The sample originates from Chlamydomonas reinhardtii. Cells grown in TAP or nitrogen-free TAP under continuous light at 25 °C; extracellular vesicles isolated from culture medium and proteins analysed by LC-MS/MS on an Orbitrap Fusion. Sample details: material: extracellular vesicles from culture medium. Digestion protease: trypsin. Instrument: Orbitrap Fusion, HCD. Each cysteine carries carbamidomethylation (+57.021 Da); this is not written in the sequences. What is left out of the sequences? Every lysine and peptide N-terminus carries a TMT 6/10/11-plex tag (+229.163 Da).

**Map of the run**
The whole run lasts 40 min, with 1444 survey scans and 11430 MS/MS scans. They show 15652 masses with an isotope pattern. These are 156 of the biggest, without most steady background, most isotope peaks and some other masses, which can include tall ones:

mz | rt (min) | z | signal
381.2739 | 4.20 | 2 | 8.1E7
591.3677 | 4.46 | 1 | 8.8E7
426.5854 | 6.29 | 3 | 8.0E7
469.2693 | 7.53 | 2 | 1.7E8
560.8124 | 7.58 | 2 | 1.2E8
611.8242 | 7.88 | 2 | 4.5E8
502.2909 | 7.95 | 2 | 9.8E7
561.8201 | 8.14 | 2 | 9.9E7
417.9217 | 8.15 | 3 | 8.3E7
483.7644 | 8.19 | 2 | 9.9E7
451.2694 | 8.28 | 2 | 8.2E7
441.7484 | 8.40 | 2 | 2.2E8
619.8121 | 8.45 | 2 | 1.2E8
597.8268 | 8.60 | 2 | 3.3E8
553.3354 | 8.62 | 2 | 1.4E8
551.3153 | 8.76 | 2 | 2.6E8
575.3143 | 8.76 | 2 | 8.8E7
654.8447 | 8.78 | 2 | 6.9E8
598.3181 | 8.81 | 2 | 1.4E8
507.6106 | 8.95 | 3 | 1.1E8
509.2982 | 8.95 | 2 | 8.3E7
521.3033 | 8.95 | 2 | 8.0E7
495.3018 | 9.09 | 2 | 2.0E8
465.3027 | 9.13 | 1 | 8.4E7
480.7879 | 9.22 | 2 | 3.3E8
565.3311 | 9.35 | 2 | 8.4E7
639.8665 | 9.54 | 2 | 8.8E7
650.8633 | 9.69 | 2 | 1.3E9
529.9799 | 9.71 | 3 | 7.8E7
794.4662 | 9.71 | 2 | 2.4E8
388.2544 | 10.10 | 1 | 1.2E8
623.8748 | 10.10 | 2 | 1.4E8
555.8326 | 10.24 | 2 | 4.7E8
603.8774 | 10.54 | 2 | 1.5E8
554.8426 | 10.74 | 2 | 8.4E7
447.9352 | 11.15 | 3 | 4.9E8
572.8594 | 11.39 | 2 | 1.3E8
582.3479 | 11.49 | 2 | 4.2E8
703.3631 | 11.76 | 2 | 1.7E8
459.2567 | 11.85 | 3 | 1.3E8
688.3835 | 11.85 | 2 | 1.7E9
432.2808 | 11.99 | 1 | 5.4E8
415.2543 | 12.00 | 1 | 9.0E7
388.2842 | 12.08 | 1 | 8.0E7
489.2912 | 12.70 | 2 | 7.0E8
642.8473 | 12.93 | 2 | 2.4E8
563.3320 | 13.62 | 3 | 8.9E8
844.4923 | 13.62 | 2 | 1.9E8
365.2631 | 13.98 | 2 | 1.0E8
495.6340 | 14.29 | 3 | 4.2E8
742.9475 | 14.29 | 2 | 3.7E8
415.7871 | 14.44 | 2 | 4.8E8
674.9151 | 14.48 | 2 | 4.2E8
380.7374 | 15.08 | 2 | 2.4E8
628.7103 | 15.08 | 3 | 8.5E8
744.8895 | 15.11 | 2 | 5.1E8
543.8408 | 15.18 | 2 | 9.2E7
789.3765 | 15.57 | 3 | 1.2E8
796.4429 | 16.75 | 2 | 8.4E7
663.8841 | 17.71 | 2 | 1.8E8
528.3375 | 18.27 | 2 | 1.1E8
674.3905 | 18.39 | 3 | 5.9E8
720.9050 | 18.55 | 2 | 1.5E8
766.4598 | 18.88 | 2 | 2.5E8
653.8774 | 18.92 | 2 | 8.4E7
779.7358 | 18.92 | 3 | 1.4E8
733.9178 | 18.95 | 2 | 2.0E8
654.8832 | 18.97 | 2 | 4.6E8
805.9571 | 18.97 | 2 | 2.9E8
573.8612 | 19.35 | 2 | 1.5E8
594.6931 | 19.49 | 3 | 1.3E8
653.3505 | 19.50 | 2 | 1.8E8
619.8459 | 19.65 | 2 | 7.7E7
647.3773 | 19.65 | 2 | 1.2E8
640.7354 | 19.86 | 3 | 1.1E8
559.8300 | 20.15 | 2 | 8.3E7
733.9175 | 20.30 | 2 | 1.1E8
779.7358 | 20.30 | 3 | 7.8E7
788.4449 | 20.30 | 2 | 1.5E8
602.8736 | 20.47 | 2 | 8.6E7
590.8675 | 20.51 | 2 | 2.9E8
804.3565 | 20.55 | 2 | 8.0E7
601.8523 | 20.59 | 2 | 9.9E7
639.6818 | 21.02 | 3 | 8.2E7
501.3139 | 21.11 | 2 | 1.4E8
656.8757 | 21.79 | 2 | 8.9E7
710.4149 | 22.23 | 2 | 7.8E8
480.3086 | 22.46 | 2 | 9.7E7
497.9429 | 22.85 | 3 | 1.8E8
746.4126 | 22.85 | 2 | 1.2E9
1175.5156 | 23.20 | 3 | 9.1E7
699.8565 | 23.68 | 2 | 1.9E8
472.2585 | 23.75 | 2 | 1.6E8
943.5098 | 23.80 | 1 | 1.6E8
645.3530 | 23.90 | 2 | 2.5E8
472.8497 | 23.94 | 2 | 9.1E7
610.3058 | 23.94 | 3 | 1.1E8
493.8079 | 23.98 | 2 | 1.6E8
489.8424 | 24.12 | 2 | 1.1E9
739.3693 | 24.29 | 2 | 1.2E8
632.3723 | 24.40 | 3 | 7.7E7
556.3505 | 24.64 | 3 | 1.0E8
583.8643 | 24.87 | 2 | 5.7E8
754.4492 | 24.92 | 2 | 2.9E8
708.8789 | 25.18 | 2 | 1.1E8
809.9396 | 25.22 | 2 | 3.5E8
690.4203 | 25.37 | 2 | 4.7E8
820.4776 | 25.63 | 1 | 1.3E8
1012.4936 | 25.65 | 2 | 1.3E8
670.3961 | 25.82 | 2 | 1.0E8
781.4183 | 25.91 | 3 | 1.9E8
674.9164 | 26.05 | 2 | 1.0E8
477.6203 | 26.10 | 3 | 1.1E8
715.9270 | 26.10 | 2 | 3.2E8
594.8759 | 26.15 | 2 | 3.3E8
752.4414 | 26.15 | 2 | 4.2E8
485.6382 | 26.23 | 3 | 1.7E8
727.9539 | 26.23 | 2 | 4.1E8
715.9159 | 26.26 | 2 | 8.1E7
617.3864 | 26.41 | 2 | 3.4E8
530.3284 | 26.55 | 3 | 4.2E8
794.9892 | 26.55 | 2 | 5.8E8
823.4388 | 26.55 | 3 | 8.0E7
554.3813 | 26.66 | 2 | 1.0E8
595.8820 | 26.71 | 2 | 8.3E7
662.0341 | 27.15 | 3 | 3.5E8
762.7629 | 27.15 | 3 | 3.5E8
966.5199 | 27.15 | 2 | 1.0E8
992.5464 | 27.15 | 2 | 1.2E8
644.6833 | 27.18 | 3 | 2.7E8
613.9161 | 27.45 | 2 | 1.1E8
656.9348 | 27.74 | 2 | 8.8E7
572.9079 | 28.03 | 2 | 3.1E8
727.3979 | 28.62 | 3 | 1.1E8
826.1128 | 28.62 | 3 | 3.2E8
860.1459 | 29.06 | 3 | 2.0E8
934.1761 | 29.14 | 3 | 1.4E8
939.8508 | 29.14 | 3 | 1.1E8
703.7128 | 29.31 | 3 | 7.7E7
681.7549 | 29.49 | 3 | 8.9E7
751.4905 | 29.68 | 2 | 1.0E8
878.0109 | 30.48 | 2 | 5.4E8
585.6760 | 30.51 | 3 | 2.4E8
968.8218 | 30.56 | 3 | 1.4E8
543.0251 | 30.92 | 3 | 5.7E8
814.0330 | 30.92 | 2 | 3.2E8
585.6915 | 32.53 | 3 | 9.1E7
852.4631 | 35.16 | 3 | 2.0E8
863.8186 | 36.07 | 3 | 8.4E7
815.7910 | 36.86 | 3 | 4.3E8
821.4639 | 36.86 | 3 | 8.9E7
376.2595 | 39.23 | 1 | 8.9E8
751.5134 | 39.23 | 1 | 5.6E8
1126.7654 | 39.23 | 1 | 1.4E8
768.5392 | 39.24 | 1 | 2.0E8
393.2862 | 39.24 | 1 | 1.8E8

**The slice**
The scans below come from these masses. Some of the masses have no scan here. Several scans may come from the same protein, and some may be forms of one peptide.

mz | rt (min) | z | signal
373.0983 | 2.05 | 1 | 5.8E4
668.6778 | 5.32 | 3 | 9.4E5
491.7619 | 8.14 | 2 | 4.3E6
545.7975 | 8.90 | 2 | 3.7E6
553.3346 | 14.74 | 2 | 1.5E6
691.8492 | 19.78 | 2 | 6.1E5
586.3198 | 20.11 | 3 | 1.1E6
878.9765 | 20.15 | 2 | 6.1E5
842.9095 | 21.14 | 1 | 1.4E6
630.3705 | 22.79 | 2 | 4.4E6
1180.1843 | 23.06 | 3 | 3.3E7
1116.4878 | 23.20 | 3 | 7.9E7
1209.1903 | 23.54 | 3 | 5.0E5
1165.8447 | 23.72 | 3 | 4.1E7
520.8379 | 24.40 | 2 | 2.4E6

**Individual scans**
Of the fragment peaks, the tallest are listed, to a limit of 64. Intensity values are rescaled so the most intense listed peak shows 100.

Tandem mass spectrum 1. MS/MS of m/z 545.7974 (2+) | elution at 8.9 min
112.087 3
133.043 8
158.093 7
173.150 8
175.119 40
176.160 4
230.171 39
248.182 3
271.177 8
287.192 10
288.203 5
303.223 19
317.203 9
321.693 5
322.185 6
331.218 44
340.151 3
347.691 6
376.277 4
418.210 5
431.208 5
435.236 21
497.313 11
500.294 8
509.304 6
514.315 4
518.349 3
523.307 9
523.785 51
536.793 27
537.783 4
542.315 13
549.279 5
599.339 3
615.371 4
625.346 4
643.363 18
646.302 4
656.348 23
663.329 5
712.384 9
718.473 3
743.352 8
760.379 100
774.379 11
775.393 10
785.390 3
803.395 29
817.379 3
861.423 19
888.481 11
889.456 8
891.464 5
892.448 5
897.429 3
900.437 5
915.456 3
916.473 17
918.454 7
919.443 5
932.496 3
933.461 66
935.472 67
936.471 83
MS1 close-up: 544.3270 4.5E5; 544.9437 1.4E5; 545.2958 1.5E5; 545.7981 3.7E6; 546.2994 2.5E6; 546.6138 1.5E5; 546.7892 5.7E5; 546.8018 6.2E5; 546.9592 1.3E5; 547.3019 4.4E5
Candidate peptides:
- TPNTCLR - 95%
From: C-type lectin domain-containing protein (CHLRE_06g309951v5, A0A2K3DRP3)
Identified fragments: immonium R-NH3 112.087; immonium C(cam) 133.043; y1-NH3 158.093; y1 175.119; whole tag 230.171; y2-NH3 271.177; y2 288.203; a1 303.223; b1 331.218; y3-NH3 431.208; a3 514.315; precursor-H2O^2 536.793; b3 542.315; y4 549.279; a4 615.371; b4-H2O 625.346; b4 643.363; y5-NH3 646.302; y5 663.329; y6-NH3 743.352; y6 760.379; a5 775.393; b5-H2O 785.390; b5 803.395; a6 888.481; b6 916.473

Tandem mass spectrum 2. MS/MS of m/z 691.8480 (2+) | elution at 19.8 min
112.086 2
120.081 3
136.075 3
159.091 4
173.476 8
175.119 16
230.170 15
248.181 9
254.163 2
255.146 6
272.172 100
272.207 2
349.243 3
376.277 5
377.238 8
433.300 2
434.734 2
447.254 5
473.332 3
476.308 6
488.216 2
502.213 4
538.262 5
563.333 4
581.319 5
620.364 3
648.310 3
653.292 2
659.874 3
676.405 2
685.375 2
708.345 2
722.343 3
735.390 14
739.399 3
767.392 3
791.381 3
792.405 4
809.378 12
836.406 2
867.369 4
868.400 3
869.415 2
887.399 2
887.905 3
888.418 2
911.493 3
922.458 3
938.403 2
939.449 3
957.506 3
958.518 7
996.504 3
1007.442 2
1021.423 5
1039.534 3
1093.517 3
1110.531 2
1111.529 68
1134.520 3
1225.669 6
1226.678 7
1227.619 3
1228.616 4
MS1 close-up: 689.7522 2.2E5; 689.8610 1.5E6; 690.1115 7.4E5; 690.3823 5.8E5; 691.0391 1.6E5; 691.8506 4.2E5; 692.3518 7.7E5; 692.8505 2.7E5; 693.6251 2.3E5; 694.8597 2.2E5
Candidate peptides:
- FVSGDGFGDPR - 99%
From: Protein kinase domain-containing protein (CHLRE_13g566450v5, A0A2K3CZC6)
Identified fragments: immonium R-NH3 112.086; immonium F 120.081; y1 175.119; whole tag 230.170; y2-H2O 254.163; y2-NH3 255.146; y2 272.172; a1 349.243; b1 377.238; b2 476.308; b3 563.333; b4 620.364; y6 648.310; b5 735.390; b6 792.405; b8 996.504; b9-H2O 1093.517; b9 1111.529

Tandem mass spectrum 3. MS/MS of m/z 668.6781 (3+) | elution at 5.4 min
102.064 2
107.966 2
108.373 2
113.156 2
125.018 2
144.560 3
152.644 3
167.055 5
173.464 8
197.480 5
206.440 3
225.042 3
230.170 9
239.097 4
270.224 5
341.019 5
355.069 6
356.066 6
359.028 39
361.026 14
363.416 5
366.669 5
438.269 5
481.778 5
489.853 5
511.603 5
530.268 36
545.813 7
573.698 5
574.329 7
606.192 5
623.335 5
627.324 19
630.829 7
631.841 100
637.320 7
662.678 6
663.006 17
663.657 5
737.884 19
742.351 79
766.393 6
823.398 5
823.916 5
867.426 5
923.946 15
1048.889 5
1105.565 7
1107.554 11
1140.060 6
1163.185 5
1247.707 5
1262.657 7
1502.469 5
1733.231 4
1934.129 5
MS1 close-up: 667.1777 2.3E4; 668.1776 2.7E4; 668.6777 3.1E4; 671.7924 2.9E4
Candidate peptides:
- KGSGSSQGDPN[Deamidated]GNSPR - 99%
From: Uncharacterized protein (CHLRE_15g641451v5, A0A2K3CWV5)
Identified fragments: whole tag 230.170; b5^2 438.269; b6^2 481.778; y5 530.268; b7^2 545.813; b8^2 574.329; b9-NH3^2 623.335; b9^2 631.841; precursor-H2O^3 662.678; precursor-NH3^3 663.006; b11^2 737.884; y7 742.351; b12^2 766.393; b13^2 823.398; b9 1262.657

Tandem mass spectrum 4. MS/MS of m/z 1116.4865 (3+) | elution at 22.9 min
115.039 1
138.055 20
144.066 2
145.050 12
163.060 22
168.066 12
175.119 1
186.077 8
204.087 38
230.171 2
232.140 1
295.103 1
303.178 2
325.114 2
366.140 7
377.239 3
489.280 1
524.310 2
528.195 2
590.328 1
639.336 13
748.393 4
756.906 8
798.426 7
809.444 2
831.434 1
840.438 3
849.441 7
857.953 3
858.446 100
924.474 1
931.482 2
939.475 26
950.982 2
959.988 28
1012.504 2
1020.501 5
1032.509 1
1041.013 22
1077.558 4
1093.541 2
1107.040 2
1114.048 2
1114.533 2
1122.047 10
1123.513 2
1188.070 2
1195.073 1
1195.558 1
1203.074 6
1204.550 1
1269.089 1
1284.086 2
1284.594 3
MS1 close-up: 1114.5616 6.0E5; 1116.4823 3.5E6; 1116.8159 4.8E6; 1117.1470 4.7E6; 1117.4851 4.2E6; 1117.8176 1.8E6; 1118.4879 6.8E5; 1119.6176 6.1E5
Candidate peptides:
- FFDGLN[Glycan:HexNAc2Hex9]ASVAGR - 90%
From: Uncharacterized protein (CHLRE_18g750047v5, A0A2K3CNK7)
Identified fragments: oxonium HexNAc fragment 138.055; oxonium HexNAc fragment 144.066; oxonium HexNAc-2H2O 168.066; y1 175.119; oxonium HexNAc-H2O 186.077; oxonium HexNAc 204.087; whole tag 230.171; y2 232.140; y3 303.178; oxonium HexHexNAc 366.140; b1 377.239; y5 489.280; b2 524.310; oxonium Hex2HexNAc 528.195; b3 639.336; b5 809.444; Y4^2 1107.040; Y5^2 1188.070

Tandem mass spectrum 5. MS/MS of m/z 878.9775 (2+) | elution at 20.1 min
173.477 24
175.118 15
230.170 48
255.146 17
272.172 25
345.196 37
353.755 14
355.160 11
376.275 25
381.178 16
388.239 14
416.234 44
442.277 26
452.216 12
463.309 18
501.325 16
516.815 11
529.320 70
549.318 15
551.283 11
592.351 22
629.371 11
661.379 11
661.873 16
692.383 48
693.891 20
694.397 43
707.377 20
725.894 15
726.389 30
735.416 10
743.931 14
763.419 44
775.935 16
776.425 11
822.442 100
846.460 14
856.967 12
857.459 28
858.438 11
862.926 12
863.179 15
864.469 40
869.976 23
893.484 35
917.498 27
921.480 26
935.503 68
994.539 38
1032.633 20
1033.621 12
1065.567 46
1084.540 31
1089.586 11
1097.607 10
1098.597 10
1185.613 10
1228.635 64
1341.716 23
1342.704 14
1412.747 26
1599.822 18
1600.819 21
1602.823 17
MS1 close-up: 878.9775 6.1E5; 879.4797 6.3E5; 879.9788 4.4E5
Candidate peptides:
- DALYATAPGPEAVPR - 99%
From: Peptidase S8/S53 domain-containing protein (CHLRE_03g145827v5, A0A2K3DVD5)
Identified fragments: y1 175.118; whole tag 230.170; y2-NH3 255.146; y2 272.172; b1 345.196; int. GPEA 355.160; int. PGPE 381.178; a2 388.239; b2 416.234; y4 442.277; int. PGPEA 452.216; a3 501.325; b3 529.320; int. PGPEAV 551.283; b4 692.383; y7-H2O 707.377; b5 763.419; y8 822.442; b6-H2O 846.460; b6 864.469; precursor-H2O^2 869.976; y9 893.484; b7-H2O 917.498; b7 935.503; y10 994.539; y11 1065.567; b9 1089.586; y12 1228.635; y13 1341.716; y14 1412.747

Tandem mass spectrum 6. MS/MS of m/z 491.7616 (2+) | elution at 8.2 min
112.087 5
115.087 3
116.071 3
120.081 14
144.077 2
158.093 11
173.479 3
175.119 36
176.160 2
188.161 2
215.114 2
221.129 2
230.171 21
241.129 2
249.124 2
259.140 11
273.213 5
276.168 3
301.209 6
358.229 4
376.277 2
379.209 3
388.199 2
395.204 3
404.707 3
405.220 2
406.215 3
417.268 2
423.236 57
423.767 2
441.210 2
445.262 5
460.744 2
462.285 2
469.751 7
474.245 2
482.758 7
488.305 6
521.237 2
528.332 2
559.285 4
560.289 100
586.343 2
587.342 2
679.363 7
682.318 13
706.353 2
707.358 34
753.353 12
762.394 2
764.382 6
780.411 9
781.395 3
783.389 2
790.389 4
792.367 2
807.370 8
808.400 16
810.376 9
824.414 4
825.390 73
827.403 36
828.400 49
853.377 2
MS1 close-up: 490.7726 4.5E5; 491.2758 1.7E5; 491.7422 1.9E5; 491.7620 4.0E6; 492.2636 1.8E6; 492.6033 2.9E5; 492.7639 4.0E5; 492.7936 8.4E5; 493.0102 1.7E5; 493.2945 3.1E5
Candidate peptides:
- AGSDFTR - 99%
From: Protein kinase domain-containing protein (CHLRE_13g566450v5, A0A2K3CZC6)
Identified fragments: immonium R-NH3 112.087; immonium F 120.081; y1-NH3 158.093; y1 175.119; int. FT-CO 221.129; whole tag 230.171; int. FT 249.124; y2-NH3 259.140; a1 273.213; y2 276.168; b1 301.209; b2 358.229; a3 417.268; y3 423.236; b3 445.262; precursor-H2O^2 482.758; y4-NH3 521.237; b4 560.289; a5 679.363; y6 682.318; b5 707.358; a6 780.411; b6-H2O 790.389; b6 808.400

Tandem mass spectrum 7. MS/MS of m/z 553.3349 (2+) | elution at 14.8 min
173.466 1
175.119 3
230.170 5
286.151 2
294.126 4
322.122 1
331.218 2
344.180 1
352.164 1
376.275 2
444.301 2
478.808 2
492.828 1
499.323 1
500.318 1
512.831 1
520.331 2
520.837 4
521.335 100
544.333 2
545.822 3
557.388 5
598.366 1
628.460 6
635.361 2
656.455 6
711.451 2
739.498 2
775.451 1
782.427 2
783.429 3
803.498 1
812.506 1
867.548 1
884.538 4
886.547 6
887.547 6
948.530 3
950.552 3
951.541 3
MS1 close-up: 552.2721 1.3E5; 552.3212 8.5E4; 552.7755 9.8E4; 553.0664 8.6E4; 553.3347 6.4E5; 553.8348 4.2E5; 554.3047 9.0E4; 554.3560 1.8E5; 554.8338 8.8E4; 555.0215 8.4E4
Candidate peptides:
- TLLVM[Oxidation]QR - 90%
From: C-type lectin domain-containing protein (CHLRE_06g309951v5, A0A2K3DRP3)
Identified fragments: y1 175.119; whole tag 230.170; y2-NH3 286.151; b1 331.218; b2 444.301; precursor-CH4SO^2 521.335; precursor-H2O^2 544.333; b3 557.388; y5-CH4SO 598.366; a4 628.460; b4 656.455; y6-CH4SO 711.451; y6 775.451; b5 803.498; b6-CH4SO 867.548

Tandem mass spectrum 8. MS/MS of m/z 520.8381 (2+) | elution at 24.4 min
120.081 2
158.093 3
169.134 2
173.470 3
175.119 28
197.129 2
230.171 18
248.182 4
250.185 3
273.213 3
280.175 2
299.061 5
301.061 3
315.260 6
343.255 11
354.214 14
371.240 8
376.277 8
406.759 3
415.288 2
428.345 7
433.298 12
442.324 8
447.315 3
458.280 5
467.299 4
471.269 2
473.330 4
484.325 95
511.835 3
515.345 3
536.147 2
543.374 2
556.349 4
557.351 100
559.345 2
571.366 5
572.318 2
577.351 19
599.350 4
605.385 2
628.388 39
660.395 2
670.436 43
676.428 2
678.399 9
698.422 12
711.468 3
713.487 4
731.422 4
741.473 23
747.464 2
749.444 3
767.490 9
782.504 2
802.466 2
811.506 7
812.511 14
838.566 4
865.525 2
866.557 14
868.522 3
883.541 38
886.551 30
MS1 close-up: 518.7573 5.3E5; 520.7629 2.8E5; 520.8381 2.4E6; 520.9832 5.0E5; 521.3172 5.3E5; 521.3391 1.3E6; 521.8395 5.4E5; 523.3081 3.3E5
Candidate peptides:
- LVDLPVR - 90%
From: Peptidase S8/S53 domain-containing protein (CHLRE_03g145827v5, A0A2K3DVD5)
Identified fragments: y1-NH3 158.093; int. PV-CO 169.134; y1 175.119; int. PV 197.129; whole tag 230.171; a1 315.260; b1 343.255; y3-NH3 354.214; y3 371.240; b2 442.324; y4-NH3 467.299; y4 484.325; precursor-H2O^2 511.835; b3 557.351; y5 599.350; b4 670.436; y6 698.422; b5 767.490; a6 838.566; b6 866.557
Apparently also in the isolation window: VIYAAELTAQPR [z=3] - y4 471.269; y5 572.318; b3 605.385; b4 676.428; b5 747.464

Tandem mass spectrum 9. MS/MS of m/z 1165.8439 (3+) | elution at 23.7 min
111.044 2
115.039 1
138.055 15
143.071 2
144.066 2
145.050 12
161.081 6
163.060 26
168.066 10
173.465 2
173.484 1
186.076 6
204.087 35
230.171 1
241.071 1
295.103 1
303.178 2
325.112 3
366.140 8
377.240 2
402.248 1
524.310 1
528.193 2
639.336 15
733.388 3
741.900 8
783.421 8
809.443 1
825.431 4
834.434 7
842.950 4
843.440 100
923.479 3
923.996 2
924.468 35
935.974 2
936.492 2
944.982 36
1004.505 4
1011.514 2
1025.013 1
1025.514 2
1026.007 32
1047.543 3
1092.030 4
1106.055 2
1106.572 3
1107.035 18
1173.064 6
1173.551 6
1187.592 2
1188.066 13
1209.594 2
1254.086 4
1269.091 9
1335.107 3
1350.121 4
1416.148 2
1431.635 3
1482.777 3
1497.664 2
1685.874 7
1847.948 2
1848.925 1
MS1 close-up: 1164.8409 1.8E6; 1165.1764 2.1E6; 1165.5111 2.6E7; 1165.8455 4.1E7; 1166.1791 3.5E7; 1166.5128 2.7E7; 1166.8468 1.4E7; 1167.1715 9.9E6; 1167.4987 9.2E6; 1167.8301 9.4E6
Candidate peptides:
- FFDGLNASVAGR carrying about 2013 Da of N-glycan of unsettled composition - 90%
From: Uncharacterized protein (CHLRE_18g750047v5, A0A2K3CNK7)
Identified fragments: oxonium HexNAc fragment 138.055; oxonium HexNAc fragment 144.066; oxonium HexNAc-2H2O 168.066; oxonium HexNAc-H2O 186.076; oxonium HexNAc 204.087; whole tag 230.171; y3 303.178; oxonium HexHexNAc 366.140; b1 377.240; y4 402.248; b2 524.310; oxonium Hex2HexNAc 528.193; b3 639.336; Y0^2 741.900; b5 809.443; Y1^2 843.440; b6 923.479; Y2^2 944.982; Y3^2 1026.007; y11 1106.572; Y4^2 1107.035; Y5^2 1188.066; Y1 1685.874

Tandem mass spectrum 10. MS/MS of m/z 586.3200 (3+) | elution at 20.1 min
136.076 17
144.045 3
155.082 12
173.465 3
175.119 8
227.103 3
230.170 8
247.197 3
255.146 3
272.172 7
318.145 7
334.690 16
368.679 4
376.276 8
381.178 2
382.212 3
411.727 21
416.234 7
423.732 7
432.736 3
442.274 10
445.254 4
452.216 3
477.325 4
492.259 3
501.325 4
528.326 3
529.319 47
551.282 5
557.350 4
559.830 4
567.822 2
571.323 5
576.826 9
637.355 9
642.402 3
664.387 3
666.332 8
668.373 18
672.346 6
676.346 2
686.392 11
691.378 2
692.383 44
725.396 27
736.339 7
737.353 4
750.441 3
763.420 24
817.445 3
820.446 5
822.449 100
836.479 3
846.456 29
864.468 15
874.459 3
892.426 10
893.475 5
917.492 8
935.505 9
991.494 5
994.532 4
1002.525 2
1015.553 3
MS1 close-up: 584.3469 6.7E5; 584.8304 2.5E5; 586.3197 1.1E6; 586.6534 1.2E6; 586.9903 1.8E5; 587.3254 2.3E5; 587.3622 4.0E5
Same neutral mass as scan 5, at another charge and at about the same time. Shared peaks include that scan's b5, b6, b7, y1, y2, y4, y8 and y10.
Candidate peptides:
- DALYATAPGPEAVPR - 99%
From: Peptidase S8/S53 domain-containing protein (CHLRE_03g145827v5, A0A2K3DVD5)
Identified fragments: immonium Y 136.076; int. PG 155.082; y1 175.119; int. PE 227.103; whole tag 230.170; y2-NH3 255.146; y2 272.172; y6^2 334.690; int. PGPE 381.178; y8^2 411.727; b2 416.234; y4 442.274; int. PGPEA 452.216; a3 501.325; b3 529.319; int. PGPEAV 551.282; y5 571.323; a4 664.387; y6 668.373; b4 692.383; y7 725.396; b5 763.420; y8 822.449; b6-H2O 846.456; b6 864.468; b7-H2O 917.492; b7 935.505; y10 994.532

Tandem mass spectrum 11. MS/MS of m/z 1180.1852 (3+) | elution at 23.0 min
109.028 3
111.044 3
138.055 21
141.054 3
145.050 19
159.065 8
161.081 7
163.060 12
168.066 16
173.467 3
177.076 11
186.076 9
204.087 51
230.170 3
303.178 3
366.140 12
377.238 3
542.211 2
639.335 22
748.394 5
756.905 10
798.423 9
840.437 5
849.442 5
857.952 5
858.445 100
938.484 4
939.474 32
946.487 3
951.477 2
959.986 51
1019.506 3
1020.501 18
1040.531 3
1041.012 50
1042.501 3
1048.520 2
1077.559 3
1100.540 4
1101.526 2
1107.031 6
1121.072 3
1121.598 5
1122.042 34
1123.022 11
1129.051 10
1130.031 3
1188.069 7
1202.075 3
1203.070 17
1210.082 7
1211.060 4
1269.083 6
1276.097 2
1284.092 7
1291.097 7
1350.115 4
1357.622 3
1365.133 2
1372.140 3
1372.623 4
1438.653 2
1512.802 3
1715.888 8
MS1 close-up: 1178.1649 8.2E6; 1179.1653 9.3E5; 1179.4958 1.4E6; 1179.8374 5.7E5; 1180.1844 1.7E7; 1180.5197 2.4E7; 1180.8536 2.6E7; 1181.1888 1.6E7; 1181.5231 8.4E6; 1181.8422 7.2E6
Candidate peptides:
- FFDGLNASVAGR carrying about 2054 Da of N-glycan of unsettled composition, taking the precursor as the M+2 isotope peak - 90%
From: Uncharacterized protein (CHLRE_18g750047v5, A0A2K3CNK7)
Identified fragments: oxonium HexNAc fragment 138.055; oxonium HexNAc-2H2O 168.066; oxonium HexNAc-H2O 186.076; oxonium HexNAc 204.087; whole tag 230.170; y3 303.178; oxonium HexHexNAc 366.140; b1 377.238; b3 639.335; Y4^2 1107.031; Y5^2 1188.069

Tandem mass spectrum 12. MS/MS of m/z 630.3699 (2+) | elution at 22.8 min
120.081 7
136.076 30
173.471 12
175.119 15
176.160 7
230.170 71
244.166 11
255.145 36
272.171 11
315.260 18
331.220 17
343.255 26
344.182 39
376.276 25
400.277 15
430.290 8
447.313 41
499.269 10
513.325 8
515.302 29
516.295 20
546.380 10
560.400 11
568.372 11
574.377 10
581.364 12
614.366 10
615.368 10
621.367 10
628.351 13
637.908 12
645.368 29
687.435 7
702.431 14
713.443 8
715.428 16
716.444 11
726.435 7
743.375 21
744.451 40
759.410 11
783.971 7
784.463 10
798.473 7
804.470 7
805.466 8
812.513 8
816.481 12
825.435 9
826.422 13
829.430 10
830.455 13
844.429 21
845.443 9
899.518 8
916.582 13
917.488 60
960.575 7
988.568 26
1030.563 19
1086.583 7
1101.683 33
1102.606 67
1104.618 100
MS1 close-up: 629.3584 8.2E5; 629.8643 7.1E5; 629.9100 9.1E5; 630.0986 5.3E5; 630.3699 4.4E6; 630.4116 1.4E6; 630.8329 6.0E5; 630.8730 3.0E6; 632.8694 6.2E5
Candidate peptides:
- LSAGSVPFPR - 99%
From: C-type lectin domain-containing protein (CHLRE_06g309951v5, A0A2K3DRP3)
Identified fragments: immonium F 120.081; y1 175.119; whole tag 230.170; y2-NH3 255.145; y2 272.171; a1 315.260; b1 343.255; b2 430.290; y4-NH3 499.269; y4 516.295; y5 615.368; precursor-H2O^2 621.367; b5 645.368; b6-H2O 726.435; b6 744.451; y7 759.410; y8 830.455; y9 917.488; a8 960.575; b8 988.568

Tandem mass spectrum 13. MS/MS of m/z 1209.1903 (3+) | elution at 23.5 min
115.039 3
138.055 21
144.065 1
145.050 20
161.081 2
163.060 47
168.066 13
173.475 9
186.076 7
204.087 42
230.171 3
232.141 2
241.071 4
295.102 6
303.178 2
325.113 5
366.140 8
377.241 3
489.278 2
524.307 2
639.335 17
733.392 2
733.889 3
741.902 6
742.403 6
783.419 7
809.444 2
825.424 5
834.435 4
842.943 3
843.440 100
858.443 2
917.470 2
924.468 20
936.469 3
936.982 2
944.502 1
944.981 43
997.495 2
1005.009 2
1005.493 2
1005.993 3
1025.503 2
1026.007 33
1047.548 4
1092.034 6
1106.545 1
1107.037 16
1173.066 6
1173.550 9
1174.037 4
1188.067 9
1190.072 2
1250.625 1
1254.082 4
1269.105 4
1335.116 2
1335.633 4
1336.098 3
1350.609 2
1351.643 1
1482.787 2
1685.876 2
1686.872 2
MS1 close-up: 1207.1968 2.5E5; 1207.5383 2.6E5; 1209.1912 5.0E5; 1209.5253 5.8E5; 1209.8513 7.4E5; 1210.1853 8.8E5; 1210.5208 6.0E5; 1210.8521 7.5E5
Candidate peptides:
- FFDGLNASVAGR with an N-glycan of about 2142 Da, composition not settled, taking the precursor as the M+1 isotope peak - 90%
From: Uncharacterized protein (CHLRE_18g750047v5, A0A2K3CNK7)
Identified fragments: oxonium HexNAc fragment 138.055; oxonium HexNAc fragment 144.065; oxonium HexNAc-2H2O 168.066; oxonium HexNAc-H2O 186.076; oxonium HexNAc 204.087; whole tag 230.171; y2 232.141; y3 303.178; oxonium HexHexNAc 366.140; b1 377.241; y5 489.278; b2 524.307; b3 639.335; Y0^2 741.902; Y0^2 13C 742.403; b5 809.444; Y1^2 843.440; Y2^2 944.981; Y3^2 1026.007; y11 1106.545; Y4^2 1107.037; Y5^2 1188.067; Y0 1482.787; Y1 1685.876; Y1 13C 1686.872

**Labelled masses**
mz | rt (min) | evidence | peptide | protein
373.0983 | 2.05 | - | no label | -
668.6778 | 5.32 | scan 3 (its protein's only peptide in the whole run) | KGSGSSQGDPN[Deamidated]GNSPR | Uncharacterized protein (A0A2K3CWV5) (rests on one peptide)
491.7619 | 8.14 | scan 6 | AGSDFTR | Protein kinase domain-containing protein (A0A2K3CZC6)
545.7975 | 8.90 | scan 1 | TPNTCLR | C-type lectin domain-containing protein (A0A2K3DRP3)
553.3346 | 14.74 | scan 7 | TLLVM[Oxidation]QR | C-type lectin domain-containing protein (A0A2K3DRP3)
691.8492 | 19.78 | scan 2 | FVSGDGFGDPR | Protein kinase domain-containing protein (A0A2K3CZC6)
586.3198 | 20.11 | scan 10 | DALYATAPGPEAVPR | Peptidase S8/S53 domain-containing protein (A0A2K3DVD5)
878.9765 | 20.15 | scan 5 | DALYATAPGPEAVPR | Peptidase S8/S53 domain-containing protein (A0A2K3DVD5)
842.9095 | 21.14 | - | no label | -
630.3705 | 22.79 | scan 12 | LSAGSVPFPR | C-type lectin domain-containing protein (A0A2K3DRP3)
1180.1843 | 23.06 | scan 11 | FFDGLNASVAGR with an N-glycan of about 2054 Da, composition not settled, taking the precursor as the M+2 isotope peak | Uncharacterized protein (A0A2K3CNK7)
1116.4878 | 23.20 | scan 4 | FFDGLN[Glycan:HexNAc2Hex9]ASVAGR | Uncharacterized protein (A0A2K3CNK7)
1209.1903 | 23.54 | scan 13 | FFDGLNASVAGR with an N-glycan of about 2142 Da, composition not settled, taking the precursor as the M+1 isotope peak | Uncharacterized protein (A0A2K3CNK7)
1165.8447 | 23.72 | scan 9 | FFDGLNASVAGR with an N-glycan of about 2013 Da, composition not settled | Uncharacterized protein (A0A2K3CNK7)
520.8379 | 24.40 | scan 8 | LVDLPVR | Peptidase S8/S53 domain-containing protein (A0A2K3DVD5)

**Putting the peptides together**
- Scans 1, 7 and 12: 3 peptides of C-type lectin domain-containing protein (CHLRE_06g309951v5, A0A2K3DRP3). These scans cover residues 4274-4280, 4604-4610 and 7020-7029 of its 7988 residues.
- Scans 2 and 6: 2 peptides of Protein kinase domain-containing protein (CHLRE_13g566450v5, A0A2K3CZC6). These scans cover residues 80-86 and 272-282 of its 539 residues.
- Scans 5, 8 and 10: 2 peptides of Peptidase S8/S53 domain-containing protein (CHLRE_03g145827v5, A0A2K3DVD5). These scans cover residues 531-537 and 791-805 of its 1512 residues.